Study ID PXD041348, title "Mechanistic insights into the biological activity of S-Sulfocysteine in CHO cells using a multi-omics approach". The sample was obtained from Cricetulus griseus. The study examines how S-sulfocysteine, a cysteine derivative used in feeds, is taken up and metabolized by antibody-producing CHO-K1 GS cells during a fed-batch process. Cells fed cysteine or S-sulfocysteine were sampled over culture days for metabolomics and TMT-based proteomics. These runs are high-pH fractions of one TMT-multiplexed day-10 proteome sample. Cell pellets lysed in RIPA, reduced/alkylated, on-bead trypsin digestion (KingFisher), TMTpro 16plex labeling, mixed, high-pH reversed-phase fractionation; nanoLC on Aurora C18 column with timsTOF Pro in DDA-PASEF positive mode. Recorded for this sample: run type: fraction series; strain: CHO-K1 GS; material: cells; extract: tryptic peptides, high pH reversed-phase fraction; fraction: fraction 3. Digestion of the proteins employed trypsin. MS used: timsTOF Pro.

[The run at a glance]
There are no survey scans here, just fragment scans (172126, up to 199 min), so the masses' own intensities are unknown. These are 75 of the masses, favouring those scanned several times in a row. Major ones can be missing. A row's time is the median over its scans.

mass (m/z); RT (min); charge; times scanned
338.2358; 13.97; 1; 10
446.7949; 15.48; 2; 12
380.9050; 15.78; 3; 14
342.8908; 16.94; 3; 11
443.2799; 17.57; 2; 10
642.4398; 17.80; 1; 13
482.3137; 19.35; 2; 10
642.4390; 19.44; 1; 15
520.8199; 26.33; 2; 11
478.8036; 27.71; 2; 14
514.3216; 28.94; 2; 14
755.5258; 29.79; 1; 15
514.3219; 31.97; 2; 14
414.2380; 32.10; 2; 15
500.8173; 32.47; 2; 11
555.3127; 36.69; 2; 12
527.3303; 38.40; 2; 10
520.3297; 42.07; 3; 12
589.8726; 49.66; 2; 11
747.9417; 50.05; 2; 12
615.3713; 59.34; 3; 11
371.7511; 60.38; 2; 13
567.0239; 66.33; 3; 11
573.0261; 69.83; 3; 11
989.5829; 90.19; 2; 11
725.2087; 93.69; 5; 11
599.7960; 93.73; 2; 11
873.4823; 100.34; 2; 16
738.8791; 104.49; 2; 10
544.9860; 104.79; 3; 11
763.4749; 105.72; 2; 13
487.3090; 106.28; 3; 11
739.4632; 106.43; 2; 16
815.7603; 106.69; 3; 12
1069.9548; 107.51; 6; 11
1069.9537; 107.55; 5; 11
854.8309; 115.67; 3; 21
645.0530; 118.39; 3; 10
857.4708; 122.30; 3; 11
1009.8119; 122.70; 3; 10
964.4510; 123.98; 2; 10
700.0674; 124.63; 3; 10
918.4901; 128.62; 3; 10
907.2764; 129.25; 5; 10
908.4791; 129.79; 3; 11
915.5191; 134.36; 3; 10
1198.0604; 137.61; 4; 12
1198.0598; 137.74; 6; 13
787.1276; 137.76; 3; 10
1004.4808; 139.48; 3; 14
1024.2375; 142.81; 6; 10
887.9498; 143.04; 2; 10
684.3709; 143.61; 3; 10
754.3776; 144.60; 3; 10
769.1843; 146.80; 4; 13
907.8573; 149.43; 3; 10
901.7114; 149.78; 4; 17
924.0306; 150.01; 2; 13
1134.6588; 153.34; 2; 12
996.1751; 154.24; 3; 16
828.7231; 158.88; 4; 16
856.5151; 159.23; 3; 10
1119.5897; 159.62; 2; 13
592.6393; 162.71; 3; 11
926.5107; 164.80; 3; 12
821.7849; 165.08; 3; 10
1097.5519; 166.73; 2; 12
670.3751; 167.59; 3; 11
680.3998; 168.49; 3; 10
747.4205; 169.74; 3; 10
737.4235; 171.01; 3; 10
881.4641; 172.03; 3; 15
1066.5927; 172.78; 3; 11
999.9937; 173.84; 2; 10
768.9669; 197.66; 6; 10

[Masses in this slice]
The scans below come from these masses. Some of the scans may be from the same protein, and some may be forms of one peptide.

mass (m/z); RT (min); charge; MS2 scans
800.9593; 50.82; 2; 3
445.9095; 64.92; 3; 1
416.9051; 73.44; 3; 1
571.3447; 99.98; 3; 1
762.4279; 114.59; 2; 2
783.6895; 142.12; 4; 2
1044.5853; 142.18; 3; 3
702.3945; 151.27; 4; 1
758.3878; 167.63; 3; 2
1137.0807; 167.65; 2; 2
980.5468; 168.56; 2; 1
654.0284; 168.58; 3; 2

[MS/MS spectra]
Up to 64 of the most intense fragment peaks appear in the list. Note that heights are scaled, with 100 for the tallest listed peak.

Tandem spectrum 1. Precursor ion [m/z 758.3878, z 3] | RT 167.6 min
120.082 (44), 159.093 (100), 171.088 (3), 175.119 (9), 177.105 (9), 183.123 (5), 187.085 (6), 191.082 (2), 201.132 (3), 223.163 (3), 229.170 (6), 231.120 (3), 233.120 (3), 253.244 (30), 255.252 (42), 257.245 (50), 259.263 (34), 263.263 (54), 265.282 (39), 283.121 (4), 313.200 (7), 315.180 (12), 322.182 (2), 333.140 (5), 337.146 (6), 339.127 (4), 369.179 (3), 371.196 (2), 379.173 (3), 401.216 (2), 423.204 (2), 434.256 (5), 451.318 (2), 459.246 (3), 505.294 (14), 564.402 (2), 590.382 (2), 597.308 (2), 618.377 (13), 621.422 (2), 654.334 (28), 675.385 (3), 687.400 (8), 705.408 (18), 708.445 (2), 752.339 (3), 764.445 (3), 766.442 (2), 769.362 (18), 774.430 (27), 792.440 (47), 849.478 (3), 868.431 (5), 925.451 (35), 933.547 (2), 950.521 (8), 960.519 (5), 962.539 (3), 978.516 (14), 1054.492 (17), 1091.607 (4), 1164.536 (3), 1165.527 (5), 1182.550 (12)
Proposed sequence: [+304.2071]-EALSSWLQEGVDGFQFR
Assignment confidence: 0.99
Alternatives: none in contention
Protein: Amino acid transporter heavy chain SLC3A2 (A0A8C2QQ95)
Labelled peaks:
175.119	y1
597.308	y4
654.334	y5
769.362	y6
868.431	y7
925.451	y8
1054.492	y9
1182.550	y10
434.256	b1
505.294	b2
618.377	b3
705.408	b4
792.440	b5
978.516	b6
1091.607	b7
752.339	y6-NH3
1164.536	y10-H2O
1165.527	y10-NH3
687.400	b4-H2O
774.430	b5-H2O
590.382	a3
764.445	a5
950.521	a6
423.204	int FQF
120.082	Imm-F
159.093	Imm-W

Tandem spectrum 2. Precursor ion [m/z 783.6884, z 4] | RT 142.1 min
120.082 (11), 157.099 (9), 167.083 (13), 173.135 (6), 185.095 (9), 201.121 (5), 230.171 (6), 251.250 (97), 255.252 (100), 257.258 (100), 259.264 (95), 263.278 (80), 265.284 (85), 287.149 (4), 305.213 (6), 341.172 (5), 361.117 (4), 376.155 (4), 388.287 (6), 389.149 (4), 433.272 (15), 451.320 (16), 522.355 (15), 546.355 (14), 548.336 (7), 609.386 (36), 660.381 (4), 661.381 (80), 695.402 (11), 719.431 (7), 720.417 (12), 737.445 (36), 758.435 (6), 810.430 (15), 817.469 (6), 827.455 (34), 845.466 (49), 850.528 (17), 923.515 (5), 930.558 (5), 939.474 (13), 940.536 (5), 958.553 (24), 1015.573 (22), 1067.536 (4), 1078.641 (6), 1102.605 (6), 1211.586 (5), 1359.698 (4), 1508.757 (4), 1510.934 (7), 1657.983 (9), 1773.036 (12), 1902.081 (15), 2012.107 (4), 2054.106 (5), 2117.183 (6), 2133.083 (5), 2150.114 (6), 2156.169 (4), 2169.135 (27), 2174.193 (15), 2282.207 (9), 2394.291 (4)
Proposed sequence: [+304.2071]-QIDPSLGSQEDFK[+304.2071]DLLQSAK[+304.2071]
Assignment confidence: 0.99
Alternatives: none in contention
Protein: Amino acid transporter heavy chain SLC3A2 (A0A8C2QQ95)
Labelled peaks:
451.320	y1
522.355	y2
609.386	y3
737.445	y4
850.528	y5
1078.641	y7
1510.934	y8
1773.036	y10
1902.081	y11
2117.183	y13
2174.193	y14
433.272	b1
546.355	b2
661.381	b3
758.435	b4
845.466	b5
958.553	b6
1015.573	b7
1102.605	b8
1359.698	b10
2054.106	b13
2169.135	b14
2282.207	b15
719.431	y4-H2O
720.417	y4-NH3
2012.107	y12-H2O
2156.169	y14-H2O
827.455	b5-H2O
940.536	b6-H2O
817.469	a5
930.558	a6
201.121	int SL
548.336	int K[+304.2071]D
695.402	int DFK[+304.2071]
810.430	int DFK[+304.2071]D
120.082	Imm-F
305.213	whole tag

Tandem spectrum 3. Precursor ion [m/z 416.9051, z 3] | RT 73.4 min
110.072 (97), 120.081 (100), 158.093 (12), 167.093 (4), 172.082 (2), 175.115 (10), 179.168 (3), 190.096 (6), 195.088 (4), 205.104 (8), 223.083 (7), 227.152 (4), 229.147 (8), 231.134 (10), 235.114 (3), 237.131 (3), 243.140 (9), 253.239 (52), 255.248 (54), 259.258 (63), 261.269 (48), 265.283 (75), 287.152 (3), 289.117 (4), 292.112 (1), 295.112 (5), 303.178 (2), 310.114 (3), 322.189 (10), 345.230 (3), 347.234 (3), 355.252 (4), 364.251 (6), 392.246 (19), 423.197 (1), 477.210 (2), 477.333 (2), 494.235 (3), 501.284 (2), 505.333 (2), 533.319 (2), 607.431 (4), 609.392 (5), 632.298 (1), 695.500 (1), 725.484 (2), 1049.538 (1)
Proposed sequence: [+304.2071]-SLLHGDFR
Assignment confidence: 0.90
Alternatives: none in contention
Protein: Amino acid transporter heavy chain SLC3A2 (A0A8C2QQ95)
Labelled peaks:
322.189	y2
494.235	y4
392.246	b1
505.333	b2
158.093	y1-NH3
477.210	y4-NH3
364.251	a1
477.333	a2
310.114	int HGD
423.197	int LHGD
110.072	Imm-H
120.081	Imm-F

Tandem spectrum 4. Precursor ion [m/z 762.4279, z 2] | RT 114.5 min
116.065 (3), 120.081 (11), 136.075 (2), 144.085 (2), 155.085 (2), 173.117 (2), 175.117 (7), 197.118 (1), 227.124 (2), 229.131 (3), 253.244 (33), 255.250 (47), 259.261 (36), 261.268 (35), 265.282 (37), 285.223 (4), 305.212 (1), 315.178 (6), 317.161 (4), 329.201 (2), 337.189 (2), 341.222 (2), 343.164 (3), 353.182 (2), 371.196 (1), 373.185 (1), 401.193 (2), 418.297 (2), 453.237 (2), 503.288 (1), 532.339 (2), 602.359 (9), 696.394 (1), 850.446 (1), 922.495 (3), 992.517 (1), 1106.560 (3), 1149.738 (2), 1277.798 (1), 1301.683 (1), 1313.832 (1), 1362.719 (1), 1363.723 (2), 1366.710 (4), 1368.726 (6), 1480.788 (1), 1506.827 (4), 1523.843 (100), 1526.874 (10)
Proposed sequence: [+304.2071]-LNFQDVGLSAR
Assignment confidence: 0.70
Alternatives: none in contention
Protein: Amino acid transporter heavy chain SLC3A2 (A0A8C2QQ95), if the peptide is right
Labelled peaks:
175.117	y1
503.288	y5
602.359	y6
992.517	y9
1106.560	y10
418.297	b1
532.339	b2
922.495	b5
229.131	y2-NH3
315.178	y3-H2O
1523.843	precursor
120.081	Imm-F
305.212	whole tag

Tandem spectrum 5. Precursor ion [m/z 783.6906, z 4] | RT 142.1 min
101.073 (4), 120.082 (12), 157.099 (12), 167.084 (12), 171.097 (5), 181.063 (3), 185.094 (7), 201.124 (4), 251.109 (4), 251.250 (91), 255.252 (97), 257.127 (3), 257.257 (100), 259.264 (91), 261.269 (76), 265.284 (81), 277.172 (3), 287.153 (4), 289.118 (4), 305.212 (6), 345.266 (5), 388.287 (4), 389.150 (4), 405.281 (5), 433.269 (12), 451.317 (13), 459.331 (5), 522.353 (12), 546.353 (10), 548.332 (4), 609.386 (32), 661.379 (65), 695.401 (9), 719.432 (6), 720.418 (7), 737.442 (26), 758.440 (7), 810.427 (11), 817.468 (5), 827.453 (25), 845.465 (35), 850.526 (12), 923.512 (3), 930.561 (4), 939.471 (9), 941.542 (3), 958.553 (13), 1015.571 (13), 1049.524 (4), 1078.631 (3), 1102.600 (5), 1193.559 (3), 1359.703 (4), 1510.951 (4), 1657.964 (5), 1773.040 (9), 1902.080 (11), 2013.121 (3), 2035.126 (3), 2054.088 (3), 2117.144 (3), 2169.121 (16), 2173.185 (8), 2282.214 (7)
The same precursor as scan 2 and at about the same time. Shared peaks include scan 2's y3, y4, y5, y7, y8, y10, y11 and y13.
Proposed sequence: [+304.2071]-QIDPSLGSQEDFK[+304.2071]DLLQSAK[+304.2071]
Assignment confidence: 0.99
Alternatives: none in contention
Protein: Amino acid transporter heavy chain SLC3A2 (A0A8C2QQ95)
Labelled peaks:
451.317	y1
522.353	y2
609.386	y3
737.442	y4
850.526	y5
1078.631	y7
1510.951	y8
1773.040	y10
1902.080	y11
2117.144	y13
433.269	b1
546.353	b2
661.379	b3
758.440	b4
845.465	b5
958.553	b6
1015.571	b7
1102.600	b8
1359.703	b10
2054.088	b13
2169.121	b14
2282.214	b15
719.432	y4-H2O
720.418	y4-NH3
2013.121	y12-NH3
827.453	b5-H2O
405.281	a1
817.468	a5
695.401	int DFK[+304.2071]
810.427	int DFK[+304.2071]D
120.082	Imm-F
305.212	whole tag

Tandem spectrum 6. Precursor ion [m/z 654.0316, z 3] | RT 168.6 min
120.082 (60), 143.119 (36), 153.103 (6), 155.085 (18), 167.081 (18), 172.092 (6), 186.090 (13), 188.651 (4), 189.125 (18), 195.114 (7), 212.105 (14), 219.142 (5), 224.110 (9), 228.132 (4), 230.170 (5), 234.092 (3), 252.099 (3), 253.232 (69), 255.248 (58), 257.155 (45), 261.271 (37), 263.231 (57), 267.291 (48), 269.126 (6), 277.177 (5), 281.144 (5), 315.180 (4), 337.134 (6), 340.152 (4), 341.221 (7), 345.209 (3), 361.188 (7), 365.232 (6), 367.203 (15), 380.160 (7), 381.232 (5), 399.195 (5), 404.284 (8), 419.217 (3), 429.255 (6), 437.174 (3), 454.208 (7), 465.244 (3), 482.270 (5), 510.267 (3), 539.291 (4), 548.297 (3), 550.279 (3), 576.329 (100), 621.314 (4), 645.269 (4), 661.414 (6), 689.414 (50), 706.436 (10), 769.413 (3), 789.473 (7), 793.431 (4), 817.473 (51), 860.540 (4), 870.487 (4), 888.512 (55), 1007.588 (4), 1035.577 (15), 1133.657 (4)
Proposed sequence: [+304.2071]-VGDLQAFVGPNAGGIAGL
Assignment confidence: 0.90
Alternatives: none in contention
Protein: Amino acid transporter heavy chain SLC3A2 (A0A8C2QQ95)
Labelled peaks:
189.125	y2
769.413	y9
404.284	b1
576.329	b3
689.414	b4
817.473	b5
888.512	b6
1035.577	b7
870.487	b6-H2O
789.473	a5
1007.588	a7
228.132	int GGI
269.126	int GPN
510.267	int PNAGGI
120.082	Imm-F

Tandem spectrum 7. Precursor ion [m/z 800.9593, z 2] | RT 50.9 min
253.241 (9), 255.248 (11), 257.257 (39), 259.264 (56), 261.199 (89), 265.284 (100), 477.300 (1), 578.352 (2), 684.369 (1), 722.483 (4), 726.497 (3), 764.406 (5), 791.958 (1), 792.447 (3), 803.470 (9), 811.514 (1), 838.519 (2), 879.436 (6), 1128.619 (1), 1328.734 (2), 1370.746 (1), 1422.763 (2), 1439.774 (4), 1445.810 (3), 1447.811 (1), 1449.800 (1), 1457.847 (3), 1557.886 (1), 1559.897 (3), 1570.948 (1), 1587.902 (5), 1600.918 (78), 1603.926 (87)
Proposed sequence: none found

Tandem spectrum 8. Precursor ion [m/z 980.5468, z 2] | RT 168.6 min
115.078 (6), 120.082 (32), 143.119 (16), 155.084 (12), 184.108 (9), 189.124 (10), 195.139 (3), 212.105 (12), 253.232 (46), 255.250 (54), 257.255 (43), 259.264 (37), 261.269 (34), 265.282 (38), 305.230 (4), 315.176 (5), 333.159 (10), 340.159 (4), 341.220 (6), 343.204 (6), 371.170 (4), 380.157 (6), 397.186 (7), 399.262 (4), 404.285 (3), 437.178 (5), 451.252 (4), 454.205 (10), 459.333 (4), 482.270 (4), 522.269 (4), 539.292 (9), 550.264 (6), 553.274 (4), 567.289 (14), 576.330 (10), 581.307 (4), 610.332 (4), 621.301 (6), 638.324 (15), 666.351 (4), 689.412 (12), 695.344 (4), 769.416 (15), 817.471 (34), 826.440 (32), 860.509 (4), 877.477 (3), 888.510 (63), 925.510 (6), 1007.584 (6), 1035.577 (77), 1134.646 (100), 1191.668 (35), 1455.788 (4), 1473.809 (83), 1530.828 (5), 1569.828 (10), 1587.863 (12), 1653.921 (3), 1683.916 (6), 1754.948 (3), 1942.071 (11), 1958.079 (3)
Same neutral mass as scan 6, in a different charge state and at about the same time. Recurring here: scan 6's b1, b3, b4, b5, b6, b7, y2 and y9.
Proposed sequence: [+304.2071]-VGDLQAFVGPNAGGIAGL
Assignment confidence: 0.99
Alternatives: none in contention
Protein: Amino acid transporter heavy chain SLC3A2 (A0A8C2QQ95)
Labelled peaks:
189.124	y2
769.416	y9
826.440	y10
925.510	y11
404.285	b1
576.330	b3
689.412	b4
817.471	b5
888.510	b6
1035.577	b7
1134.646	b8
1191.668	b9
1473.809	b12
1530.828	b13
1587.863	b14
1455.788	b12-H2O
1569.828	b14-H2O
1683.916	b15-NH3
1754.948	b16-NH3
860.509	a6
1007.584	a7
184.108	int PN-CO
212.105	int PN
340.159	int GPNA
120.082	Imm-F

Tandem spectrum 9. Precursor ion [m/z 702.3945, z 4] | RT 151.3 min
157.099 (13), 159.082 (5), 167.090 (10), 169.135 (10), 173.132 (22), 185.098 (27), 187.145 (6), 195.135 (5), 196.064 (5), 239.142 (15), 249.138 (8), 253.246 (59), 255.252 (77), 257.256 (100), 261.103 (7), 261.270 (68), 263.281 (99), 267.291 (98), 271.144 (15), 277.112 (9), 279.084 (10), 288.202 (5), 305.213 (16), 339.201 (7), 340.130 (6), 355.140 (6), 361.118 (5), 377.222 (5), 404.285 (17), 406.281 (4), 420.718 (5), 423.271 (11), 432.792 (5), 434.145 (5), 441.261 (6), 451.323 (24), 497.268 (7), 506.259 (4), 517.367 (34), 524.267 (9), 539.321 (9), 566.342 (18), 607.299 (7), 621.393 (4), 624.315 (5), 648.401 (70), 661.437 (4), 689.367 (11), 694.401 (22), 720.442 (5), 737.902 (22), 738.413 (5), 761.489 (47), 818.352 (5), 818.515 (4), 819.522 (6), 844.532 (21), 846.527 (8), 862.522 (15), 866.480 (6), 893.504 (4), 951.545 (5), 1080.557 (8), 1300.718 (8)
Proposed sequence: [+304.2071]-VLMLTLQNDPPSLETGVQDK[+304.2071]
Assignment confidence: 0.99
Alternatives: none in contention
Protein: Serine/threonine-protein kinase OSR1 (Oxsr1, A0A8C2QJ34)
Labelled peaks:
451.323	y1
566.342	y2
694.401	y3
951.545	y6
737.902	y11^2+
404.285	b1
517.367	b2
648.401	b3
761.489	b4
862.522	b5
844.532	b5-H2O
524.267	int PPSLE
305.213	whole tag

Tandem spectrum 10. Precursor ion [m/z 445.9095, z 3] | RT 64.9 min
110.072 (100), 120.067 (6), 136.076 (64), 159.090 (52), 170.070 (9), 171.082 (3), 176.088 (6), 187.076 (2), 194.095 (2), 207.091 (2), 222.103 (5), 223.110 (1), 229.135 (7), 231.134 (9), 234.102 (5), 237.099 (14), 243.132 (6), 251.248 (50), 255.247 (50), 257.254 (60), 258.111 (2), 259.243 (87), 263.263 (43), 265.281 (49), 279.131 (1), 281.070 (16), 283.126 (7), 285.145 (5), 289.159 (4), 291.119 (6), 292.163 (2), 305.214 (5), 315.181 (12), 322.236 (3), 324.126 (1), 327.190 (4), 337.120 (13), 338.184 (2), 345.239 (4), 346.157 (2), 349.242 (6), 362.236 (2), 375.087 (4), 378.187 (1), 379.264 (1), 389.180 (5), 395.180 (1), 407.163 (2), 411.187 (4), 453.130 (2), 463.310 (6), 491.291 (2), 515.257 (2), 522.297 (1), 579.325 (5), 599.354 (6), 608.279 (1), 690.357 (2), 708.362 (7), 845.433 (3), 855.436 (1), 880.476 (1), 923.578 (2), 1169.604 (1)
Proposed sequence: [+304.2071]-WHEGALYR
Assignment confidence: 0.45
Alternatives: none in contention
Protein: Amino acid transporter heavy chain SLC3A2 (A0A8C2QQ95), if the peptide is right
Labelled peaks:
338.184	y2
522.297	y4
579.325	y5
708.362	y6
845.433	y7
491.291	b1
690.357	y6-H2O
110.072	Imm-H
136.076	Imm-Y
159.090	Imm-W
305.214	whole tag

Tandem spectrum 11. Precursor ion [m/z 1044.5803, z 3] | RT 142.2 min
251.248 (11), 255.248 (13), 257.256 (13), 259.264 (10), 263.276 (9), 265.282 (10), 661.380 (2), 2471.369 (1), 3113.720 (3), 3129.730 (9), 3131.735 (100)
Proposed sequence: [+304.2071]-QIDPSLGSQEDFK[+304.2071]DLLQSAK[+304.2071]
Assignment confidence: 0.60
Alternatives: none in contention
Protein: Amino acid transporter heavy chain SLC3A2 (A0A8C2QQ95), if the peptide is right
Labelled peaks:
2471.369	y17
661.380	b3
3131.735	precursor

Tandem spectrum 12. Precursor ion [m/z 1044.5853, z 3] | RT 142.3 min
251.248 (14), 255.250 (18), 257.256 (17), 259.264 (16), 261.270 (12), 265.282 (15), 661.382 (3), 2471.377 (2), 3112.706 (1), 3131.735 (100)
Proposed sequence: [+304.2071]-QIDPSLGSQEDFK[+304.2071]DLLQSAK[+304.2071]
Assignment confidence: 0.60
Alternatives: none in contention
Protein: Amino acid transporter heavy chain SLC3A2 (A0A8C2QQ95), if the peptide is right
Labelled peaks:
2471.377	y17
661.382	b3
3131.735	precursor

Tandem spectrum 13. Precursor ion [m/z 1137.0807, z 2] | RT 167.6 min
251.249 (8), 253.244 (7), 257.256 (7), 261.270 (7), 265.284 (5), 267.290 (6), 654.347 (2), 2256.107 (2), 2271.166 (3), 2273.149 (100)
Proposed sequence: [+304.2071]-EALSSWLQEGVDGFQFR
Assignment confidence: 0.60
Alternatives: none in contention
Protein: Amino acid transporter heavy chain SLC3A2 (A0A8C2QQ95), if the peptide is right
Labelled peaks:
654.347	y5
2273.149	precursor

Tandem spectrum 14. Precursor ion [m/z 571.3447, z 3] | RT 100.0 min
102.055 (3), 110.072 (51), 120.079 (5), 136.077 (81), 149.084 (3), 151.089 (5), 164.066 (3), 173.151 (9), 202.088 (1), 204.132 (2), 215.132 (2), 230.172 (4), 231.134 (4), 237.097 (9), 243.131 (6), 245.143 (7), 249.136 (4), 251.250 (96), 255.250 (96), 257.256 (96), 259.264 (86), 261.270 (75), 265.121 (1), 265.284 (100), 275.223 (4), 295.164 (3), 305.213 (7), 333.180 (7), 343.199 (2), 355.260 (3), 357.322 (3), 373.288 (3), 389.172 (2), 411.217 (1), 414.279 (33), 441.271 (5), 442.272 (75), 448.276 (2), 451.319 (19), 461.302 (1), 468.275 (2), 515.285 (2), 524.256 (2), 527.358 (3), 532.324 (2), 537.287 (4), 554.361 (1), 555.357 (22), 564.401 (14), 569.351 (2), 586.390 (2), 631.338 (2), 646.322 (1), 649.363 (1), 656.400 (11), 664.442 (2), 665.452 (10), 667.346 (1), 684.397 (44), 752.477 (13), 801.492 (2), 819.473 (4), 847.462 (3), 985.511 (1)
Proposed sequence: [+304.2071]-HLEYLSTLK[+304.2071]
Assignment confidence: 0.99
Alternatives: none in contention
Protein: Amino acid transporter heavy chain SLC3A2 (A0A8C2QQ95)
Labelled peaks:
451.319	y1
564.401	y2
665.452	y3
752.477	y4
442.272	b1
555.357	b2
684.397	b3
847.462	b4
515.285	b6-H2O^2+
414.279	a1
527.358	a2
656.400	a3
102.055	Imm-E
110.072	Imm-H
136.077	Imm-Y
305.213	whole tag

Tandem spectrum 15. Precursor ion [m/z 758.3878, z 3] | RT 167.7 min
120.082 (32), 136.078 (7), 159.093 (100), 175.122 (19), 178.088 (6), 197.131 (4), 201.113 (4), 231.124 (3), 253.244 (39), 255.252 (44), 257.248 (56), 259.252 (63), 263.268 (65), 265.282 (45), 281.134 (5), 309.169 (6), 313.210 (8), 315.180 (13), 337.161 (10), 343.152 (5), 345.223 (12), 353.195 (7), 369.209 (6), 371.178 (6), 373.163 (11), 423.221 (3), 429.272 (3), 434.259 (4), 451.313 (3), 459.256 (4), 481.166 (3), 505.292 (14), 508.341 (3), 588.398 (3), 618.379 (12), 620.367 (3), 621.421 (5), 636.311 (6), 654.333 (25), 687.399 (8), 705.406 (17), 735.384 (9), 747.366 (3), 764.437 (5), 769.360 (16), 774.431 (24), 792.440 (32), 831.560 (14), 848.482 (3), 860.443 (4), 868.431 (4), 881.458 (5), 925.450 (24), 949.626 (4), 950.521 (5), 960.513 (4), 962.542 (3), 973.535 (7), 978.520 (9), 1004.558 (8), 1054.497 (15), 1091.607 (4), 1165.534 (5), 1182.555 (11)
The same precursor as scan 1 and at about the same time. The peaks in common include scan 1's b7, y1, y5, y6, y7, y8, y9 and y10.
Proposed sequence: [+304.2071]-EALSSWLQEGVDGFQFR
Assignment confidence: 0.99
Alternatives: none in contention
Protein: Amino acid transporter heavy chain SLC3A2 (A0A8C2QQ95)
Labelled peaks:
175.122	y1
654.333	y5
769.360	y6
868.431	y7
925.450	y8
1054.497	y9
1182.555	y10
434.259	b1
505.292	b2
618.379	b3
705.406	b4
792.440	b5
978.520	b6
1091.607	b7
1165.534	y10-NH3
687.399	b4-H2O
774.431	b5-H2O
960.513	b6-H2O
950.521	a6
120.082	Imm-F
159.093	Imm-W

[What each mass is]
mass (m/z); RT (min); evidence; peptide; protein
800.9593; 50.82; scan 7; unlabelled; -
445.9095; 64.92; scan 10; [+304.2071]-WHEGALYR (only a guess); Amino acid transporter heavy chain SLC3A2 (A0A8C2QQ95), if the peptide is right
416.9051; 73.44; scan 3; [+304.2071]-SLLHGDFR; Amino acid transporter heavy chain SLC3A2 (A0A8C2QQ95)
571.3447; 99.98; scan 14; [+304.2071]-HLEYLSTLK[+304.2071]; Amino acid transporter heavy chain SLC3A2 (A0A8C2QQ95)
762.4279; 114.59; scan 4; [+304.2071]-LNFQDVGLSAR (uncertain); Amino acid transporter heavy chain SLC3A2 (A0A8C2QQ95), if the peptide is right
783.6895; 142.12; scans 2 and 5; [+304.2071]-QIDPSLGSQEDFK[+304.2071]DLLQSAK[+304.2071]; Amino acid transporter heavy chain SLC3A2 (A0A8C2QQ95)
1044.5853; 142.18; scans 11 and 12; [+304.2071]-QIDPSLGSQEDFK[+304.2071]DLLQSAK[+304.2071] (uncertain); Amino acid transporter heavy chain SLC3A2 (A0A8C2QQ95), if the peptide is right
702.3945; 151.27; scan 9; [+304.2071]-VLMLTLQNDPPSLETGVQDK[+304.2071]; Oxsr1
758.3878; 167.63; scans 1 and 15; [+304.2071]-EALSSWLQEGVDGFQFR; Amino acid transporter heavy chain SLC3A2 (A0A8C2QQ95)
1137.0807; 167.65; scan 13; [+304.2071]-EALSSWLQEGVDGFQFR (uncertain); Amino acid transporter heavy chain SLC3A2 (A0A8C2QQ95), if the peptide is right
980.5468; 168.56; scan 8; [+304.2071]-VGDLQAFVGPNAGGIAGL; Amino acid transporter heavy chain SLC3A2 (A0A8C2QQ95)
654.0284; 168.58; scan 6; [+304.2071]-VGDLQAFVGPNAGGIAGL; Amino acid transporter heavy chain SLC3A2 (A0A8C2QQ95)

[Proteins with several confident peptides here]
- Scans 1, 2, 3, 5, 6, 8, 14 and 15: 5 peptides of Amino acid transporter heavy chain SLC3A2 (A0A8C2QQ95). These scans cover residues 161-178, 181-189, 213-232, 267-283 and 474-481 of its 572 residues. Scans 4, 10, 11, 12 and 13 may belong here too.